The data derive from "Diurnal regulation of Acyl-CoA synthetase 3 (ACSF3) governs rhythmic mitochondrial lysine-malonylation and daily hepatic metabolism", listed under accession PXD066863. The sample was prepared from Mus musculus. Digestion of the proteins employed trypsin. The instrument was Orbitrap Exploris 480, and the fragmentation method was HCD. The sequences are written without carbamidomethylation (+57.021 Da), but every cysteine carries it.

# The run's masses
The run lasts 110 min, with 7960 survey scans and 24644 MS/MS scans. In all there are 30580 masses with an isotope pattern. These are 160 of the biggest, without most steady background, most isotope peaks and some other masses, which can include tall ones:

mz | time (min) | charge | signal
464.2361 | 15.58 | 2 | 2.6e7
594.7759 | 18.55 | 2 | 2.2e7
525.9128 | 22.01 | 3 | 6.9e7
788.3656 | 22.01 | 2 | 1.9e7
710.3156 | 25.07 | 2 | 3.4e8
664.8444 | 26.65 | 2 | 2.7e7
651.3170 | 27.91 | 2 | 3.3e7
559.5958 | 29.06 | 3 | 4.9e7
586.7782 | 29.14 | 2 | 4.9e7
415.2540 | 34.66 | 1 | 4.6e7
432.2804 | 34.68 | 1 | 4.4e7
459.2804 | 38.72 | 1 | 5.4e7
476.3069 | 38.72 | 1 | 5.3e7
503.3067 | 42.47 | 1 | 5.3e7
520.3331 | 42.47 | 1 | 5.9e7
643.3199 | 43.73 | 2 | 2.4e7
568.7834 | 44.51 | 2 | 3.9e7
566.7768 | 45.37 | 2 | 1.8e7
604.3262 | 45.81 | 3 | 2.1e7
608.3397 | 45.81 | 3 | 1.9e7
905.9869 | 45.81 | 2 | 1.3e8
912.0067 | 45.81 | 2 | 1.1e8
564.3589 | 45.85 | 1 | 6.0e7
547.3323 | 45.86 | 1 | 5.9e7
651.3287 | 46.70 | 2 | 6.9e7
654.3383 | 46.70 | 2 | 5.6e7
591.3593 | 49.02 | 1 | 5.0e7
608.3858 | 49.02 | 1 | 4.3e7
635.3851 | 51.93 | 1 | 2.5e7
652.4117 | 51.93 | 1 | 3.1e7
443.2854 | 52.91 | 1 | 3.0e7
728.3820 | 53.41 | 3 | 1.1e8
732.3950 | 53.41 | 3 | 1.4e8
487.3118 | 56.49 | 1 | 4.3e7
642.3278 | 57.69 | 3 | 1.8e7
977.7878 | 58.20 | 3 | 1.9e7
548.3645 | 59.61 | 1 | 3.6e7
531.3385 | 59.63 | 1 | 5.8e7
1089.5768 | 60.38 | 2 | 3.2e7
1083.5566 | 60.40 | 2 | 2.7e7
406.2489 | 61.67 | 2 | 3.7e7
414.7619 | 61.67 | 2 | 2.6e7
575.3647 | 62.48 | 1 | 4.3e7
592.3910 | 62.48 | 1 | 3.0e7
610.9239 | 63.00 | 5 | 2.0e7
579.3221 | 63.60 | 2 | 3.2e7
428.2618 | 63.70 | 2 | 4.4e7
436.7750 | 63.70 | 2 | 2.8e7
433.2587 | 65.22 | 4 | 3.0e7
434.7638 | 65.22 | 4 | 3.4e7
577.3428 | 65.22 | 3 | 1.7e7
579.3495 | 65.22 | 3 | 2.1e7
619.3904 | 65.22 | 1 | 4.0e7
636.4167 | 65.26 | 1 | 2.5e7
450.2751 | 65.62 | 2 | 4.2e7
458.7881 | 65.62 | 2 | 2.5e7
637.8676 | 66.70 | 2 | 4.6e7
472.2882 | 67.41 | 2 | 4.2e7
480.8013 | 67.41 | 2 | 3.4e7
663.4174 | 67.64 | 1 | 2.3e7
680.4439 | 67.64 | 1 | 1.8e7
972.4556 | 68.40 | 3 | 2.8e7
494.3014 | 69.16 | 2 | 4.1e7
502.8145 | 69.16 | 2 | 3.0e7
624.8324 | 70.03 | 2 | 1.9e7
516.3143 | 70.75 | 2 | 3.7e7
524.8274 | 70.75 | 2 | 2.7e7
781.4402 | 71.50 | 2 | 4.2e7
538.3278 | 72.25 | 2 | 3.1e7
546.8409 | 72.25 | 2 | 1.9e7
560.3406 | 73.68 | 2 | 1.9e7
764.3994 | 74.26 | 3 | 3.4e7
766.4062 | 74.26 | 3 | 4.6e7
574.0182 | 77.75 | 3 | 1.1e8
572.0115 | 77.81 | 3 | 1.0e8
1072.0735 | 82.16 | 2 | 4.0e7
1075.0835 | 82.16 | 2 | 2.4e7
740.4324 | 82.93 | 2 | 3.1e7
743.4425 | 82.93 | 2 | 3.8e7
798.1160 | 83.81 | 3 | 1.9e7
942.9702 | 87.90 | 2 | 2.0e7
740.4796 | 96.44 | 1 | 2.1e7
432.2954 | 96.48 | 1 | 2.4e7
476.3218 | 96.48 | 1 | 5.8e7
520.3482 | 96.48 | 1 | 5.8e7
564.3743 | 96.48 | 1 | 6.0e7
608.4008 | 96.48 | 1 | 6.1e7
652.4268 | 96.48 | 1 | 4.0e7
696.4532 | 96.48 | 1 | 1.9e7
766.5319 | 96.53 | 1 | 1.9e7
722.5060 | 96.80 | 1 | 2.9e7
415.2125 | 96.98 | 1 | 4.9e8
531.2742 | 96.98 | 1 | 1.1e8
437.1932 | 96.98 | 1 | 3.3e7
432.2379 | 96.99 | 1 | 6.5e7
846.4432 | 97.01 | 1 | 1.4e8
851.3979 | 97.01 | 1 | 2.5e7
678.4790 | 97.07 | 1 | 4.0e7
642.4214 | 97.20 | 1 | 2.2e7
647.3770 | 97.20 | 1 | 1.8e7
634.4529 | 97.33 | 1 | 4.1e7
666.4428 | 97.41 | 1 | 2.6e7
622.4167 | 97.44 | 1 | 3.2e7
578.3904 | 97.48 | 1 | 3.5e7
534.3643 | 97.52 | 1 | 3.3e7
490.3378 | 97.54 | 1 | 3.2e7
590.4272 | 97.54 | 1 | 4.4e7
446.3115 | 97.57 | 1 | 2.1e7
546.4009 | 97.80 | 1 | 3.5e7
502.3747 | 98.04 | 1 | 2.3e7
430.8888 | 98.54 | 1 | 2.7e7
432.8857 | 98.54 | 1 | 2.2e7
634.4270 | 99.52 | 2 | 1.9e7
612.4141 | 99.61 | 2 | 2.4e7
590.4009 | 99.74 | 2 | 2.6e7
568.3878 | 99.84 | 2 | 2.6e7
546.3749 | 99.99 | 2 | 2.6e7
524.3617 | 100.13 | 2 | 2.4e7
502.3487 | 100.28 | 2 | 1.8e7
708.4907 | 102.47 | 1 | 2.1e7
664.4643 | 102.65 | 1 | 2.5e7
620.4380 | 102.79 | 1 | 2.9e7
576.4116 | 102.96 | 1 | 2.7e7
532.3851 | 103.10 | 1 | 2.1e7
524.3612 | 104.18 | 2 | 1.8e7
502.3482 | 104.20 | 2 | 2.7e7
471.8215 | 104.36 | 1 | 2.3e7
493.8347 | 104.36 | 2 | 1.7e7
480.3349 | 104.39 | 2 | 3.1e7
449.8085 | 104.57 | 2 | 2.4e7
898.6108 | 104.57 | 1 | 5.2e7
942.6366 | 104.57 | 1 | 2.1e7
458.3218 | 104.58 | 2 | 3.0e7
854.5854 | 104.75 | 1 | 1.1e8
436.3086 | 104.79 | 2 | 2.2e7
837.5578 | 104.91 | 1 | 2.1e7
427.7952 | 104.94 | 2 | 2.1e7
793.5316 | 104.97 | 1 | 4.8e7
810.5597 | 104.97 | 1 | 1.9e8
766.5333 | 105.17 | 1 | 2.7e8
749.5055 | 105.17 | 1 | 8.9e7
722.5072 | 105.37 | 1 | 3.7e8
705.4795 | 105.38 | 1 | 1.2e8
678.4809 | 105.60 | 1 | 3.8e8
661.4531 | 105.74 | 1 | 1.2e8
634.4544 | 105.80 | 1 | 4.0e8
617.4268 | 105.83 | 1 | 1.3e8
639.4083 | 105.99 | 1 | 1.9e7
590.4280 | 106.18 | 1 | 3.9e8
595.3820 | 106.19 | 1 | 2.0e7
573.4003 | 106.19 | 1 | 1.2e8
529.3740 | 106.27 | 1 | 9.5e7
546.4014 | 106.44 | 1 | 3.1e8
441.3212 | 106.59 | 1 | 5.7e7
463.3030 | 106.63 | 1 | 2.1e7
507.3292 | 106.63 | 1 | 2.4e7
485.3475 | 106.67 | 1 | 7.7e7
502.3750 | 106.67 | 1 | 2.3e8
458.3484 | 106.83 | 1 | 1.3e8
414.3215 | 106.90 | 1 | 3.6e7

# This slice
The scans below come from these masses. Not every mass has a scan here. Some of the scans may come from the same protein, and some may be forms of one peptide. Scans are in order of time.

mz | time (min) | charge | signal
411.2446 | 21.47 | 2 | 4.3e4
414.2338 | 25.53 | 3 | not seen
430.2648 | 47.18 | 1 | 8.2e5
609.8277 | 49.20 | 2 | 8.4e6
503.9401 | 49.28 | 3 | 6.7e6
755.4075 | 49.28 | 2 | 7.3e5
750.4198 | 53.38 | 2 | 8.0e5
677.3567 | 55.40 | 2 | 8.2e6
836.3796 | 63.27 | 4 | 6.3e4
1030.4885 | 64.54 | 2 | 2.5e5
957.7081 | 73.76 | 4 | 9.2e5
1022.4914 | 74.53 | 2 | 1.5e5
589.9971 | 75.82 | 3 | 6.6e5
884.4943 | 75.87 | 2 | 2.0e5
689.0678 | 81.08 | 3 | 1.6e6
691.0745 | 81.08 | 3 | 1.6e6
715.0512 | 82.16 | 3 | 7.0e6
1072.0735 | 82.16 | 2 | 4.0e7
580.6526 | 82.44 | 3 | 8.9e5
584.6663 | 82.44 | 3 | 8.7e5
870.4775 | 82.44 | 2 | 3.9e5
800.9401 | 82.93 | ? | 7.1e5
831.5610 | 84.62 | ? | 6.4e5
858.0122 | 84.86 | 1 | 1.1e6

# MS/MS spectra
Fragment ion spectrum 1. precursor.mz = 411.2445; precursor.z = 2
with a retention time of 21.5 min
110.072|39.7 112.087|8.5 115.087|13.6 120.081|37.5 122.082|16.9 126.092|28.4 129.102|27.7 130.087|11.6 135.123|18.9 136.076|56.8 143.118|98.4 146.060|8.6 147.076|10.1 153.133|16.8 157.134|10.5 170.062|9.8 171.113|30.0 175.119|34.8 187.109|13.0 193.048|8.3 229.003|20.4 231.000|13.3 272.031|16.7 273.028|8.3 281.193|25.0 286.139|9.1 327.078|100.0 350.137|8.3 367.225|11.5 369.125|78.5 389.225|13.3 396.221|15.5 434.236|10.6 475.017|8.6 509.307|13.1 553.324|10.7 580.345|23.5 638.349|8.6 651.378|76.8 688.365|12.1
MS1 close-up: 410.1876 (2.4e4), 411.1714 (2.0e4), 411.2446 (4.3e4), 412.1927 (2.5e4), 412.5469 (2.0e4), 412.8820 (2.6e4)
Peaks accounted for:
mz,ion
153.133,y1
281.193,y3
396.221,y4
509.307,y5
580.345,y6
651.378,y7
171.113,b2
135.123,y1-H2O
143.118,a2
286.139,int LDG
Top candidate: AVAALDGAK(+6.02)
Assignment confidence: secure, 99%
From: Cystathionine gamma-lyase (Cth, Q8VCN5)

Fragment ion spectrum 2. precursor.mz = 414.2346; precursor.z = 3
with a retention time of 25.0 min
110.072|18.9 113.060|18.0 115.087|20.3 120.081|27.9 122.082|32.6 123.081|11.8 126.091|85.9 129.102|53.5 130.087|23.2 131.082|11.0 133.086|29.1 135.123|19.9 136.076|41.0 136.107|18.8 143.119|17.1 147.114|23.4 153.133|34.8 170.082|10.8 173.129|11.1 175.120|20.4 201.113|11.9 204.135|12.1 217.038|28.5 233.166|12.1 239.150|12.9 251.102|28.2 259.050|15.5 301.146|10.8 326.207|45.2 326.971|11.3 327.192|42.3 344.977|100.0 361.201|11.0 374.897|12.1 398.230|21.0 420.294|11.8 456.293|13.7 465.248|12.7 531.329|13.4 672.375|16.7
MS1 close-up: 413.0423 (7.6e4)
Peaks accounted for: none made
Top candidate: no reliable match

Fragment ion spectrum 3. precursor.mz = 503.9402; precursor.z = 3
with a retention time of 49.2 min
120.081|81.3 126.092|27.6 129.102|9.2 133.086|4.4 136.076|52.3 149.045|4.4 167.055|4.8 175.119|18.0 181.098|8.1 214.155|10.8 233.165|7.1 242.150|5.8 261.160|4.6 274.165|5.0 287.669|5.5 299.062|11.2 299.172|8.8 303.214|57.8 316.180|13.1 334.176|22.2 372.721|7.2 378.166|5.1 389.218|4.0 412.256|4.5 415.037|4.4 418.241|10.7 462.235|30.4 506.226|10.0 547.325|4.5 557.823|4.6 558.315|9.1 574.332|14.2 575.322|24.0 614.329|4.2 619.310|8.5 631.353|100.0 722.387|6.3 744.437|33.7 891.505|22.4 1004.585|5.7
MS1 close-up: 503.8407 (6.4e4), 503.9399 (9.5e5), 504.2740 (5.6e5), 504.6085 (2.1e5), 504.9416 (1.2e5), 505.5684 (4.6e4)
Peaks accounted for:
mz,ion
175.119,y1
303.214,y2
418.241,y3
574.332,y5
287.669,y5²⁺
631.353,y6
316.180,y6²⁺
744.437,y7
372.721,y7²⁺
891.505,y8
1004.585,y9
378.166,b2
506.226,b3
619.310,b4
614.329,y6-NH3
557.823,y10-H2O²⁺
558.315,y10-NH3²⁺
214.155,int QI-CO
233.165,int IF-CO
242.150,int QI
261.160,int IF
389.218,int QIF
120.081,Imm-F
136.076,Imm-Y
Top candidate: YK(+86.00)QIFLGGVDKR
Assignment confidence: secure, 99%
From: ADP/ATP translocase 2 (Slc25a5, P51881)

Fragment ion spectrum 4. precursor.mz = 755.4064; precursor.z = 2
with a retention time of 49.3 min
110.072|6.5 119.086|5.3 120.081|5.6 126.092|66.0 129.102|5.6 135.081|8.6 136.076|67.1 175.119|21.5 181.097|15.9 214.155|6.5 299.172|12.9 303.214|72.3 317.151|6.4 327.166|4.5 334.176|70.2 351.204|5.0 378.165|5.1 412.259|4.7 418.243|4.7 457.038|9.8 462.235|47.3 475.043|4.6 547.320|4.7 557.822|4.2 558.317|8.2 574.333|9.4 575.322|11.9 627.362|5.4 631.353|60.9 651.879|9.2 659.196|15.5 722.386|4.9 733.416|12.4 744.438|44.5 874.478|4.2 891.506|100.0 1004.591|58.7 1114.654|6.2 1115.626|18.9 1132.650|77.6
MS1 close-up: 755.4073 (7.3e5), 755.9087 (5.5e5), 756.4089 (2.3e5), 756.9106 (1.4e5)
The same neutral mass as scan 3, at another charge and at about the same time. Shared peaks include that scan's y1, y2, y3, y5, y6, y7, y8 and y9.
Peaks accounted for:
mz,ion
175.119,y1
303.214,y2
418.243,y3
574.333,y5
631.353,y6
744.438,y7
891.506,y8
1004.591,y9
1132.650,y10
378.165,b2
874.478,y8-NH3
1115.626,y10-NH3
557.822,y10-H2O²⁺
558.317,y10-NH3²⁺
120.081,Imm-F
136.076,Imm-Y
Top candidate: YK(+86.00)QIFLGGVDKR
Assignment confidence: secure, 99%
From: ADP/ATP translocase 2 (Slc25a5, P51881)

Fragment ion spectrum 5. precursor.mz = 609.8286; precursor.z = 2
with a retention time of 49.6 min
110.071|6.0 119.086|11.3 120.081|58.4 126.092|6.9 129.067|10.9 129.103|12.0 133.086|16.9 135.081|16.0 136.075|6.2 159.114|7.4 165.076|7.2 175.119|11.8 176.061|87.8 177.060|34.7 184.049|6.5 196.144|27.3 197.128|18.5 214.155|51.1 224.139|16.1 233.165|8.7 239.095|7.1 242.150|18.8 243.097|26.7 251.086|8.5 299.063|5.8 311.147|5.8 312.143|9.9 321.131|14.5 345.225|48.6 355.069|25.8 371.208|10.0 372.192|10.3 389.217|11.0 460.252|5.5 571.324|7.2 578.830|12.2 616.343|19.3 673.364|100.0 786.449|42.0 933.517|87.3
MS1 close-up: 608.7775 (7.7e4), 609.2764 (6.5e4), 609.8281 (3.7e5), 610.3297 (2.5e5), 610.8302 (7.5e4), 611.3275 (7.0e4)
Peaks accounted for:
mz,ion
175.119,y1
242.150,b2
389.217,b3
616.343,b6
224.139,b2-H2O
371.208,b3-H2O
372.192,b3-NH3
214.155,a2
120.081,Imm-F
Top candidate: QIFLGGVDK(+86.00)R
Assignment confidence: probable, 90%
From: ADP/ATP translocase 2 (Slc25a5, P51881)

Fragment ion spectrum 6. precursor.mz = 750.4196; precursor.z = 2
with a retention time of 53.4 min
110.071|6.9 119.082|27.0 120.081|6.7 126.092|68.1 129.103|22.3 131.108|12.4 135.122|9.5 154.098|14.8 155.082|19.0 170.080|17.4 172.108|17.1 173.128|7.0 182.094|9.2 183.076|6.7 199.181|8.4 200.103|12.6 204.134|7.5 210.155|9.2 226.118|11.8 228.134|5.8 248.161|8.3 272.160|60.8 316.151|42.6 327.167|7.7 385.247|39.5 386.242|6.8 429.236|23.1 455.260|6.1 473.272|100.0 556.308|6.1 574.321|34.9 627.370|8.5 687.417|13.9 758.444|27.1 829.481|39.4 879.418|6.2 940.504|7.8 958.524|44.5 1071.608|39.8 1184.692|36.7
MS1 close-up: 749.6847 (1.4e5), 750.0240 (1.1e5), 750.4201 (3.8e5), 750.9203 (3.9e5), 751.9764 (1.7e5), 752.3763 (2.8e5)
Peaks accounted for:
mz,ion
248.161,y2
473.272,y4
574.321,y5
758.444,y7
829.481,y8
958.524,y9
1071.608,y10
1184.692,y11
316.151,b2
429.236,b3
129.103,y1-H2O
455.260,y4-H2O
556.308,y5-H2O
226.118,int PQ
327.167,int TPQ
Top candidate: TK(+86.00)LLEAAITPQTK
Assignment confidence: secure, 99%
From: Cystathionine gamma-lyase (Cth, Q8VCN5)

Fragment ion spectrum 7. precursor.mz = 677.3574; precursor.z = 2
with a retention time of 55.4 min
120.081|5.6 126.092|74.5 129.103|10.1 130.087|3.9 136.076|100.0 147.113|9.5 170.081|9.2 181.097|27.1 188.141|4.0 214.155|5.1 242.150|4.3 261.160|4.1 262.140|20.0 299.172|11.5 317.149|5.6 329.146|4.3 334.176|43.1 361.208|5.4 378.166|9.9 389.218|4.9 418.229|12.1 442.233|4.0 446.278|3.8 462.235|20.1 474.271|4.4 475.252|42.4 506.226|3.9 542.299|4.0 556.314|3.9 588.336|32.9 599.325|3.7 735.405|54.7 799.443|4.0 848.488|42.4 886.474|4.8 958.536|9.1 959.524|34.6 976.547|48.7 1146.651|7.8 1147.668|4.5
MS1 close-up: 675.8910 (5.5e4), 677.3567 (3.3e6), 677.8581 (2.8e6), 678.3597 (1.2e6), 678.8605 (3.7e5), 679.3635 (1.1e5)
Against scan 4, the neutral mass is about 156.10 Da lighter. The peaks in common include scan 4's b2. Moved by the same mass: scan 4's y2 to 147.113 (y1 here), y3 to 262.140 (y2 here), y5 to 418.229 (y4 here), y6 to 475.252 (y5 here), y7 to 588.336 (y6 here).
Peaks accounted for:
mz,ion
147.113,y1
262.140,y2
361.208,y3
418.229,y4
475.252,y5
588.336,y6
735.405,y7
848.488,y8
976.547,y9
378.166,b2
506.226,b3
129.103,y1-H2O
130.087,y1-NH3
958.536,y9-H2O
959.524,y9-NH3
214.155,int QI-CO
242.150,int QI
261.160,int IF
329.146,int GGVD
389.218,int QIF
120.081,Imm-F
136.076,Imm-Y
Top candidate: YK(+86.00)QIFLGGVDK
Assignment confidence: secure, 99%
From: ADP/ATP translocase 2 (Slc25a5, P51881)

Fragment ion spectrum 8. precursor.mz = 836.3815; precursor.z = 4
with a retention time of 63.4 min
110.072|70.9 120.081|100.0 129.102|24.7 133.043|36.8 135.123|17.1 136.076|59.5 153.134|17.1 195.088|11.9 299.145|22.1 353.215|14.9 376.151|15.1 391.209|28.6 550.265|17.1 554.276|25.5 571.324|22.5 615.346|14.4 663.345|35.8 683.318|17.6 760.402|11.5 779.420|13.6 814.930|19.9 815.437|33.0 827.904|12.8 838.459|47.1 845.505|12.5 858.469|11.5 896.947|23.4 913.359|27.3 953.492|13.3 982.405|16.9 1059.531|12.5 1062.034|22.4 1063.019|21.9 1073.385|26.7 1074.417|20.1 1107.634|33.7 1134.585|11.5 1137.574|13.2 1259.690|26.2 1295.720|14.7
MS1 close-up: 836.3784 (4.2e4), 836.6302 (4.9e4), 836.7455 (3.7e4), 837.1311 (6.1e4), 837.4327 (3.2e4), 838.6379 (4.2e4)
Peaks accounted for:
mz,ion
153.134,y1
353.215,y3
615.346,y5
760.402,y13²⁺
896.947,y15²⁺
953.492,y16²⁺
1062.034,y18²⁺
195.088,b2
391.209,b4
554.276,b5
683.318,b6
913.359,b8
1073.385,b9
135.123,y1-H2O
110.072,Imm-H
120.081,Imm-F
133.043,Imm-C(cam)
136.076,Imm-Y
Top candidate: HGPVYEDDCFGCLSWSHSETHLLYVAEK(+6.02)
Assignment confidence: probable, 90%
From: Acylamino-acid-releasing enzyme (Apeh, Q8R146)

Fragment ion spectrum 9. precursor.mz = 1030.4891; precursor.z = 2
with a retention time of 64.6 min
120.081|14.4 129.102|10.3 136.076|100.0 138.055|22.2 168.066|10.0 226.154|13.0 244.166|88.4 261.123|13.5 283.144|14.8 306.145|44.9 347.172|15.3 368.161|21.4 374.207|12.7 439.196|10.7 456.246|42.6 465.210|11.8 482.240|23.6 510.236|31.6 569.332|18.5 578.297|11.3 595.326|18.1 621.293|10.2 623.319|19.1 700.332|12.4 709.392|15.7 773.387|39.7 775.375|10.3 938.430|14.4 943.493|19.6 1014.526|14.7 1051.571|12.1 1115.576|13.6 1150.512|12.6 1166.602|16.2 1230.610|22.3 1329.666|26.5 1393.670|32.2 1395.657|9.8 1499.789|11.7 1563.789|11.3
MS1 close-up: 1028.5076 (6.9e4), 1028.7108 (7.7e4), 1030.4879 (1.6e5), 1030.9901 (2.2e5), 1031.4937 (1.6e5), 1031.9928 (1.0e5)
Peaks accounted for:
mz,ion
244.166,y2
456.246,y4
569.332,y5
773.387,y7
306.145,b3
510.236,b5
623.319,b6
129.102,y1-H2O
226.154,y2-H2O
709.392,y7-CH4SO
482.240,a5
595.326,a6
368.161,int YFG
439.196,int AYFG
120.081,Imm-F
136.076,Imm-Y
Top candidate: AAYFGIYDTAK(+86.00)GM(+15.99)LPDPK
Assignment confidence: probable, 90%
From: ADP/ATP translocase 2 (Slc25a5, P51881)

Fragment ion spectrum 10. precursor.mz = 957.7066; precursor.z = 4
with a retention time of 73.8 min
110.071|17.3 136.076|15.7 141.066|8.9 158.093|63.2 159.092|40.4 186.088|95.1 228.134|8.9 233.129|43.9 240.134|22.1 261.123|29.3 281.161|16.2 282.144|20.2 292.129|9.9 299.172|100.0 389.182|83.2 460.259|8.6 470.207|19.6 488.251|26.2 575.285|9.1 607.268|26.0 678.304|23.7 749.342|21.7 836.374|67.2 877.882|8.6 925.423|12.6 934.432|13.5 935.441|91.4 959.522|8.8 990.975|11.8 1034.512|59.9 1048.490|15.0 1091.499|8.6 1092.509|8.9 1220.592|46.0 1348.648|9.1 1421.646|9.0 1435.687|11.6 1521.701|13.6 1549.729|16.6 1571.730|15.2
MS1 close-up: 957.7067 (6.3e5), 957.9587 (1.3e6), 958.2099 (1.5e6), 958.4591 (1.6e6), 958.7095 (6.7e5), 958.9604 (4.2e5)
Peaks accounted for:
mz,ion
470.207,y3
607.268,y4
678.304,y5
749.342,y6
836.374,y7
935.441,y8
1034.512,y9
1220.592,y10
1348.648,y11
1435.687,y12
1549.729,y13
1421.646,y25²⁺
1521.701,y27²⁺
186.088,b2
299.172,b3
281.161,b3-H2O
282.144,b3-NH3
158.093,a2
228.134,int QV
233.129,int PY-CO
261.123,int PY
292.129,int YQ
389.182,int PYQ
488.251,int PYQV
575.285,int PYQVS
110.071,Imm-H
136.076,Imm-Y
159.092,Imm-W
Top candidate: NALPYQVSLNSGYHFCGGSLINSQWVVSAAHCYK
Assignment confidence: probable, 90%
From: trypsin (Prss3b, Q9CPN9)

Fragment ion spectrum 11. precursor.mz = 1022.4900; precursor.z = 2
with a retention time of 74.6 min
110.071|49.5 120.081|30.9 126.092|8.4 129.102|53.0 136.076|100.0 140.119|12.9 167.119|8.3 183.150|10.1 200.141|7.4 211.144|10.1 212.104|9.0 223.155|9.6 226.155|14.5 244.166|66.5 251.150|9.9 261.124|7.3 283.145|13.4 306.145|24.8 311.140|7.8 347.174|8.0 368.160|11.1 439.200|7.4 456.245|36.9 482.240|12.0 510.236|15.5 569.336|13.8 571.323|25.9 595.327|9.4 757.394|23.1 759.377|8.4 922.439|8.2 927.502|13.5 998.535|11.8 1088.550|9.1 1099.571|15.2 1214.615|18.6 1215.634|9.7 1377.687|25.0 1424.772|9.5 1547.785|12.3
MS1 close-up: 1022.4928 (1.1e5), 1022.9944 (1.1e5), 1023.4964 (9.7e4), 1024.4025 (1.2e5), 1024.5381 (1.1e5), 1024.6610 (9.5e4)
Relative to scan 9, the neutral mass is about 16.00 Da lighter. Shared peaks include that scan's b3, b5, y2, y4 and y5. Shifted by that mass: that scan's y7 to 757.394.
Peaks accounted for:
mz,ion
244.166,y2
456.245,y4
569.336,y5
757.394,y7
306.145,b3
510.236,b5
129.102,y1-H2O
226.155,y2-H2O
482.240,a5
183.150,int LP-CO
211.144,int LP
283.145,int YF-CO
311.140,int YF
368.160,int YFG
439.200,int AYFG
120.081,Imm-F
136.076,Imm-Y
Top candidate: AAYFGIYDTAK(+86.00)GMLPDPK
Assignment confidence: probable, 90%
From: ADP/ATP translocase 2 (Slc25a5, P51881)

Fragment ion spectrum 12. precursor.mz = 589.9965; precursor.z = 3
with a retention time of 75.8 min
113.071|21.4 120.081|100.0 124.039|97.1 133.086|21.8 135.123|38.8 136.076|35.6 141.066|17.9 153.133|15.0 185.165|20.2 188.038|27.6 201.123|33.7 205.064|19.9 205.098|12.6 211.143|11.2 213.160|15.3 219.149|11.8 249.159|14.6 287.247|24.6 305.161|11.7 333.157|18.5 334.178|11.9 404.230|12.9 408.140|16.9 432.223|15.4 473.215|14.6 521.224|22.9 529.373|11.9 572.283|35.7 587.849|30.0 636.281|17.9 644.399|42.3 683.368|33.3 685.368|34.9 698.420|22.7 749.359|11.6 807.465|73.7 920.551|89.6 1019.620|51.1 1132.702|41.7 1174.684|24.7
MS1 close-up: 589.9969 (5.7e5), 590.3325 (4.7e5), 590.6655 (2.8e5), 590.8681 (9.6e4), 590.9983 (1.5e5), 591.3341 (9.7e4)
Peaks accounted for:
mz,ion
153.133,y1
287.247,y2
529.373,y4
644.399,y5
807.465,y6
404.230,y6²⁺
920.551,y7
1019.620,y8
1132.702,y9
205.064,b2
636.281,b7
749.359,b8
135.123,y1-H2O
141.066,b2-CH4SO
473.215,b6-CH4SO
572.283,b7-CH4SO
685.368,b8-CH4SO
185.165,int VL-CO
213.160,int VL
333.157,int GGAF
408.140,int YDE
521.224,int LYDE
120.081,Imm-F
136.076,Imm-Y
Top candidate: GM(+15.99)GGAFVLVLYDEIK(+6.02)K(+6.02)
Assignment confidence: secure, 99%
From: ADP/ATP translocase 2 (Slc25a5, P51881) (or a close relative)

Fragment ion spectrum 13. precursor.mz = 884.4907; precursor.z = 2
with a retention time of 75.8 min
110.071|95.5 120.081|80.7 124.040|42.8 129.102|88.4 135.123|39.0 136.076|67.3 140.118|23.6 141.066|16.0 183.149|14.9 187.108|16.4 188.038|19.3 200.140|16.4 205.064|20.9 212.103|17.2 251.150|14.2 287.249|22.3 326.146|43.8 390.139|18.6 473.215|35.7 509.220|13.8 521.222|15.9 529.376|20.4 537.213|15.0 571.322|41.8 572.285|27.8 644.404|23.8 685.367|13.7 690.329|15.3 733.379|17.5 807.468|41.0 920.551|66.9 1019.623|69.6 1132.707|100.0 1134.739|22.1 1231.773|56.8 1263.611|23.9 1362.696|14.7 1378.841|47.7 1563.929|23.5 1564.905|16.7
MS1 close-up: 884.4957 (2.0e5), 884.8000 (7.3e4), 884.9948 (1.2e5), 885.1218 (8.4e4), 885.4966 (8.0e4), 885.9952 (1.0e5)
Same neutral mass as scan 12, in a different charge state and at about the same time. Recurring here: scan 12's b2, y2, y4, y5, y6, y7, y8 and y9.
Peaks accounted for:
mz,ion
287.249,y2
529.376,y4
644.404,y5
807.468,y6
920.551,y7
1019.623,y8
1132.707,y9
1231.773,y10
1378.841,y11
1563.929,y14
205.064,b2
537.213,b6
135.123,y1-H2O
141.066,b2-CH4SO
326.146,b5-CH4SO
473.215,b6-CH4SO
572.285,b7-CH4SO
685.367,b8-CH4SO
509.220,a6
521.222,int LYDE
120.081,Imm-F
136.076,Imm-Y
Top candidate: GM(+15.99)GGAFVLVLYDEIK(+6.02)K(+6.02)
Assignment confidence: secure, 99%
From: ADP/ATP translocase 2 (Slc25a5, P51881) (or a close relative)

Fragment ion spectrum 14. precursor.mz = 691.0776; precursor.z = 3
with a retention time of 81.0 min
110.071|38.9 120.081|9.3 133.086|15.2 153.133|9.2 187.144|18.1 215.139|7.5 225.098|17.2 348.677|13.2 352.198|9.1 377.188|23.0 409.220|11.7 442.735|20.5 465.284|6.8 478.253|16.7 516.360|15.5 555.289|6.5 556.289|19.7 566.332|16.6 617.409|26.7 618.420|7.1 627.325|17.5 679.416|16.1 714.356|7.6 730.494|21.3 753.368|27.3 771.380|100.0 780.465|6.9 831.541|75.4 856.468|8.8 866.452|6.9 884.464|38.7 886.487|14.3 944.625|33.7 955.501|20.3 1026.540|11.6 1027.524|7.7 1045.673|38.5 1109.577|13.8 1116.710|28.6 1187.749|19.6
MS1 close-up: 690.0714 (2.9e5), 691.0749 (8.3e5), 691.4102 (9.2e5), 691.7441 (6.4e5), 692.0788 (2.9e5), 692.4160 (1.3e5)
Peaks accounted for:
mz,ion
153.133,y1
516.360,y4
617.409,y5
730.494,y6
831.541,y7
944.625,y8
1045.673,y9
1116.710,y10
1187.749,y11
225.098,b2
409.220,b4
556.289,b5
627.325,b6
714.356,b7
771.380,b8
884.464,b9
442.735,b9²⁺
955.501,b10
478.253,b10²⁺
1026.540,b11
348.677,b7-H2O²⁺
753.368,b8-H2O
377.188,b8-H2O²⁺
866.452,b9-H2O
1109.577,b12-H2O
555.289,b12-H2O²⁺
856.468,a9
187.144,int TI-CO
215.139,int TI
352.198,int ITH
465.284,int ITHL
110.071,Imm-H
120.081,Imm-F
Top candidate: HSLAFASGLAATITITHLLK(+6.02)
Assignment confidence: probable, 90%
From: Cystathionine gamma-lyase (Cth, Q8VCN5)

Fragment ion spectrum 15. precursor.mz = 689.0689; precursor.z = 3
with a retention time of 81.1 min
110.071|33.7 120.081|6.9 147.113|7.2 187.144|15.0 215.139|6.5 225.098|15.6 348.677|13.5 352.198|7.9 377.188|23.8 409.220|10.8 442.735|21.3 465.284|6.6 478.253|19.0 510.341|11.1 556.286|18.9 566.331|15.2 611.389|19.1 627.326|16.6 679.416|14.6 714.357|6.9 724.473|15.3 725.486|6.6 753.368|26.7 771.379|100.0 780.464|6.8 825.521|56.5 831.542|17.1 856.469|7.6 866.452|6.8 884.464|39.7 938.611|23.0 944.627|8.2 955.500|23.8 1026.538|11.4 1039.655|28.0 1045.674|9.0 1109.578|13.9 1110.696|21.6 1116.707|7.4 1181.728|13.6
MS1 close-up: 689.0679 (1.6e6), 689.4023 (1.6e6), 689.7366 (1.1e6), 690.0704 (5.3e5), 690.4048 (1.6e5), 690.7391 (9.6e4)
Relative to scan 14, this peptide measures about 6.03 Da lighter. Shared peaks include scan 14's b6, b7, b8, b9, b9²⁺, b10, b10²⁺ and b11. Moved by the same mass: scan 14's y4 to 510.341, y5 to 611.389, y6 to 724.473, y7 to 825.521, y8 to 938.611.
Peaks accounted for:
mz,ion
147.113,y1
187.144,y3²⁺
510.341,y4
611.389,y5
724.473,y6
825.521,y7
938.611,y8
1039.655,y9
1110.696,y10
1181.728,y11
225.098,b2
409.220,b4
556.286,b5
627.326,b6
714.357,b7
771.379,b8
884.464,b9
442.735,b9²⁺
955.500,b10
478.253,b10²⁺
1026.538,b11
348.677,b7-H2O²⁺
753.368,b8-H2O
377.188,b8-H2O²⁺
866.452,b9-H2O
1109.578,b12-H2O
856.469,a9
215.139,int TI
352.198,int ITH
465.284,int ITHL
110.071,Imm-H
120.081,Imm-F
Top candidate: HSLAFASGLAATITITHLLK
Assignment confidence: secure, 99%
From: Cystathionine gamma-lyase (Cth, Q8VCN5)

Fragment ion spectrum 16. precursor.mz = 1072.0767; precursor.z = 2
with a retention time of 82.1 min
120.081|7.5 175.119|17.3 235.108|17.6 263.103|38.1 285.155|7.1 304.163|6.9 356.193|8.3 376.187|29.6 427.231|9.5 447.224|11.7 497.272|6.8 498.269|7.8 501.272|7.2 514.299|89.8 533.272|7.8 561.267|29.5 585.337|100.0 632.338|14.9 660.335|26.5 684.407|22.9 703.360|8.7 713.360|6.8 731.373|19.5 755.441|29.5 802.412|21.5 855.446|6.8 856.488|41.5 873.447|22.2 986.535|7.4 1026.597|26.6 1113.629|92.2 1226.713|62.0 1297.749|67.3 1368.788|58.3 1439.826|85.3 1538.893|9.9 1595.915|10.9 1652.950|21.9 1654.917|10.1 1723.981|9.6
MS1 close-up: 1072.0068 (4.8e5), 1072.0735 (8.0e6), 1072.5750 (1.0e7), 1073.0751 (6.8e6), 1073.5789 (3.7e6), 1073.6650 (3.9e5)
Peaks accounted for:
mz,ion
175.119,y1
304.163,y2
514.299,y4
585.337,y5
684.407,y6
755.441,y7
856.488,y8
263.103,b2
376.187,b3
447.224,b4
561.267,b6
660.335,b7
731.373,b8
802.412,b9
873.447,b10
986.535,b11
497.272,y4-NH3
713.360,b8-H2O
235.108,a2
533.272,a6
632.338,a7
285.155,int AGGV
120.081,Imm-F
Top candidate: DFLAGGVAAAISK(+86.00)TAVAPIER
Assignment confidence: secure, 99%
From: ADP/ATP translocase 2 (Slc25a5, P51881)

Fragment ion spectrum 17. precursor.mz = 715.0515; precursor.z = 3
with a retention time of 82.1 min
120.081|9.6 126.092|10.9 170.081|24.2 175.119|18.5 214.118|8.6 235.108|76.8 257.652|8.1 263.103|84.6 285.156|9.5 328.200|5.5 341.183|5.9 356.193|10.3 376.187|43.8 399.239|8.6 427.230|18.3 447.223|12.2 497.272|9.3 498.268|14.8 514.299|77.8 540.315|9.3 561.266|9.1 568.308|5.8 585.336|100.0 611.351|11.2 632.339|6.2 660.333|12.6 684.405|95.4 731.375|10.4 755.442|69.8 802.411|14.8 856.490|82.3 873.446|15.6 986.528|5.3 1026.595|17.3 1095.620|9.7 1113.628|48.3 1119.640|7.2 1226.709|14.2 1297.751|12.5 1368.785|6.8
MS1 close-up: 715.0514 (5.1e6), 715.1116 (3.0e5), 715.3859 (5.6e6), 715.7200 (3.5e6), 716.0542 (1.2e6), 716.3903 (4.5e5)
The same neutral mass as scan 16, in a different charge state and at about the same time. Recurring here: scan 16's b10, b11, y1, y4, y5, y6, y7 and y8.
Peaks accounted for:
mz,ion
175.119,y1
514.299,y4
257.652,y4²⁺
585.336,y5
684.405,y6
755.442,y7
856.490,y8
263.103,b2
376.187,b3
447.223,b4
561.266,b6
660.333,b7
731.375,b8
802.411,b9
873.446,b10
986.528,b11
399.239,y3-H2O
497.272,y4-NH3
568.308,y5-NH3
235.108,a2
632.339,a7
214.118,int GGV
285.156,int AGGV
120.081,Imm-F
Top candidate: DFLAGGVAAAISK(+86.00)TAVAPIER
Assignment confidence: secure, 99%
From: ADP/ATP translocase 2 (Slc25a5, P51881)

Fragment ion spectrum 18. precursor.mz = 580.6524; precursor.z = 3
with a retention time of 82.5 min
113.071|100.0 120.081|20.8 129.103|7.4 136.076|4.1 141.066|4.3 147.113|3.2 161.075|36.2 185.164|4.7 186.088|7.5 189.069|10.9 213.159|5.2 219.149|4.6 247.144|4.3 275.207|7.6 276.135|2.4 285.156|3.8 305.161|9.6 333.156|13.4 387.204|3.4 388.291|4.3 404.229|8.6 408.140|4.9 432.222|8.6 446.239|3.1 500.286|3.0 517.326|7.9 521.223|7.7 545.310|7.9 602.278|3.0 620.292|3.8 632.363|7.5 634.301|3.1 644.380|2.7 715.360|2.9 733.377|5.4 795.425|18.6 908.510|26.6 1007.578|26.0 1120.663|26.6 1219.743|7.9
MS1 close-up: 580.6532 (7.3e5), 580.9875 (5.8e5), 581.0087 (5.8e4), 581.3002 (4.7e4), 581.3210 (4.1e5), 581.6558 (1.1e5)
Peaks accounted for:
mz,ion
147.113,y1
275.207,y2
388.291,y3
632.363,y5
795.425,y6
908.510,y7
1007.578,y8
1120.663,y9
1219.743,y10
189.069,b2
521.223,b6
620.292,b7
733.377,b8
129.103,y1-H2O
446.239,y7-NH3²⁺
602.278,b7-H2O
715.360,b8-H2O
161.075,a2
185.164,int VL-CO
186.088,int GGA
213.159,int VL
219.149,int FV-CO
247.144,int FV
276.135,int GAF
333.156,int GGAF
408.140,int YDE
120.081,Imm-F
136.076,Imm-Y
Top candidate: GMGGAFVLVLYDEIKK
Assignment confidence: secure, 99%
From: ADP/ATP translocase 2 (Slc25a5, P51881) (or a close relative)

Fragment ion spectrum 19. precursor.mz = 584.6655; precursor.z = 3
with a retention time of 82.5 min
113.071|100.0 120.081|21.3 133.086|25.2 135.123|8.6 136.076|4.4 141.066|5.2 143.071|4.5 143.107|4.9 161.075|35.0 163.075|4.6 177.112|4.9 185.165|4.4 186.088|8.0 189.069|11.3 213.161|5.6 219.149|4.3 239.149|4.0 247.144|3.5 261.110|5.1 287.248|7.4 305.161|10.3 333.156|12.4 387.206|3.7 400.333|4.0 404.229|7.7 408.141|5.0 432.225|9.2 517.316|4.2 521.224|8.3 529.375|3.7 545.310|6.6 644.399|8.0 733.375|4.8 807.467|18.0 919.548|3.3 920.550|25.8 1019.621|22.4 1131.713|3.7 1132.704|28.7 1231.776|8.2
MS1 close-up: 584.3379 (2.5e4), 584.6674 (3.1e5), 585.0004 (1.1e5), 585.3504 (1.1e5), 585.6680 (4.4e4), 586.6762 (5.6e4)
Compared with scan 18, the neutral mass is about 12.04 Da heavier. The peaks in common include scan 18's b2, b6 and b8. Moved by the same mass: that scan's y2 to 287.248, y3 to 400.333, y5 to 644.399, y6 to 807.467, y7 to 920.550.
Peaks accounted for:
mz,ion
287.248,y2
400.333,y3
529.375,y4
644.399,y5
807.467,y6
920.550,y7
1019.621,y8
1132.704,y9
1231.776,y10
189.069,b2
521.224,b6
733.375,b8
135.123,y1-H2O
161.075,a2
185.165,int VL-CO
186.088,int GGA
213.161,int VL
219.149,int FV-CO
247.144,int FV
333.156,int GGAF
408.141,int YDE
120.081,Imm-F
136.076,Imm-Y
Top candidate: GMGGAFVLVLYDEIK(+6.02)K(+6.02)
Assignment confidence: secure, 99%
From: ADP/ATP translocase 2 (Slc25a5, P51881) (or a close relative)

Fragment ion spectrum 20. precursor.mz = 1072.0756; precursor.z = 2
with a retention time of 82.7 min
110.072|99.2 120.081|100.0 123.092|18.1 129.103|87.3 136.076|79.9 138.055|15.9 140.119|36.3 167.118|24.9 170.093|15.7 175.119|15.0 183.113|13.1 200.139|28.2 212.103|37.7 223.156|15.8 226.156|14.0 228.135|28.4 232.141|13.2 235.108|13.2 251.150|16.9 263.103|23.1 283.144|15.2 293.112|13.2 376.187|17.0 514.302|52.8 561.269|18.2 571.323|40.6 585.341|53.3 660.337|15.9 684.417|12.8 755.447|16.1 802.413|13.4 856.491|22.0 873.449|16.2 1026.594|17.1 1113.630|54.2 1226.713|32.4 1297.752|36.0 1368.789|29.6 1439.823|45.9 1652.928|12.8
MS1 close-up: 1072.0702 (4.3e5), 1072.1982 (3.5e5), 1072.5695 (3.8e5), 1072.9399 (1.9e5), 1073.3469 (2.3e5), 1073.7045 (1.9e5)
Same precursor as scan 16. Recurring here: scan 16's b7, b9, b10, y1, y4, y5, y7 and y8.
Peaks accounted for:
mz,ion
175.119,y1
514.302,y4
585.341,y5
755.447,y7
856.491,y8
263.103,b2
376.187,b3
561.269,b6
660.337,b7
802.413,b9
873.449,b10
235.108,a2
228.135,int GVA
120.081,Imm-F
Top candidate: DFLAGGVAAAISK(+86.00)TAVAPIER
Assignment confidence: secure, 99%
From: ADP/ATP translocase 2 (Slc25a5, P51881)

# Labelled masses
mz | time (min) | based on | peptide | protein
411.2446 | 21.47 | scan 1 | AVAALDGAK(+6.02) | Cth
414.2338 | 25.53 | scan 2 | unassigned | -
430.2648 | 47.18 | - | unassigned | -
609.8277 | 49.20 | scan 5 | QIFLGGVDK(+86.00)R | Slc25a5
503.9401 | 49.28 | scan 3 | YK(+86.00)QIFLGGVDKR | Slc25a5
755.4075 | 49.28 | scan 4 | YK(+86.00)QIFLGGVDKR | Slc25a5
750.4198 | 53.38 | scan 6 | TK(+86.00)LLEAAITPQTK | Cth
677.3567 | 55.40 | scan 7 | YK(+86.00)QIFLGGVDK | Slc25a5
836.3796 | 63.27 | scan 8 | HGPVYEDDCFGCLSWSHSETHLLYVAEK(+6.02) | Apeh
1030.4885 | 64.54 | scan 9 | AAYFGIYDTAK(+86.00)GM(+15.99)LPDPK | Slc25a5
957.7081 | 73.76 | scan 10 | NALPYQVSLNSGYHFCGGSLINSQWVVSAAHCYK | Prss3b
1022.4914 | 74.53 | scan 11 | AAYFGIYDTAK(+86.00)GMLPDPK | Slc25a5
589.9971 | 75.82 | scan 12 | GM(+15.99)GGAFVLVLYDEIK(+6.02)K(+6.02) | Slc25a5 (or a close relative)
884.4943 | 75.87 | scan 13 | GM(+15.99)GGAFVLVLYDEIK(+6.02)K(+6.02) | Slc25a5 (or a close relative)
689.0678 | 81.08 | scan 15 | HSLAFASGLAATITITHLLK | Cth
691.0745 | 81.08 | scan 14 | HSLAFASGLAATITITHLLK(+6.02) | Cth
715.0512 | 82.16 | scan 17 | DFLAGGVAAAISK(+86.00)TAVAPIER | Slc25a5
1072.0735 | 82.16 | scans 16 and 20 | DFLAGGVAAAISK(+86.00)TAVAPIER | Slc25a5
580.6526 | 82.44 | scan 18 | GMGGAFVLVLYDEIKK | Slc25a5 (or a close relative)
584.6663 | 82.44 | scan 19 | GMGGAFVLVLYDEIK(+6.02)K(+6.02) | Slc25a5 (or a close relative)
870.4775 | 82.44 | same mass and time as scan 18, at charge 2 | GMGGAFVLVLYDEIKK | Slc25a5 (or a close relative)
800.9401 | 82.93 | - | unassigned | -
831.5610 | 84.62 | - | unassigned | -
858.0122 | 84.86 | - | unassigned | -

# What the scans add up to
- Scans 1, 6, 14 and 15: 3 peptides of Cystathionine gamma-lyase (Cth, Q8VCN5). These scans cover residues 73-101 and 139-151 of its 398 residues.
- Scans 3, 4, 5, 7, 9, 11, 12, 13, 16, 17, 18, 19 and 20: 6 peptides of ADP/ATP translocase 2 (Slc25a5, P51881). These scans cover residues 11-31, 95-106, 189-206 and 281-296 of its 298 residues. 1 of the peptides could also come from a close relative.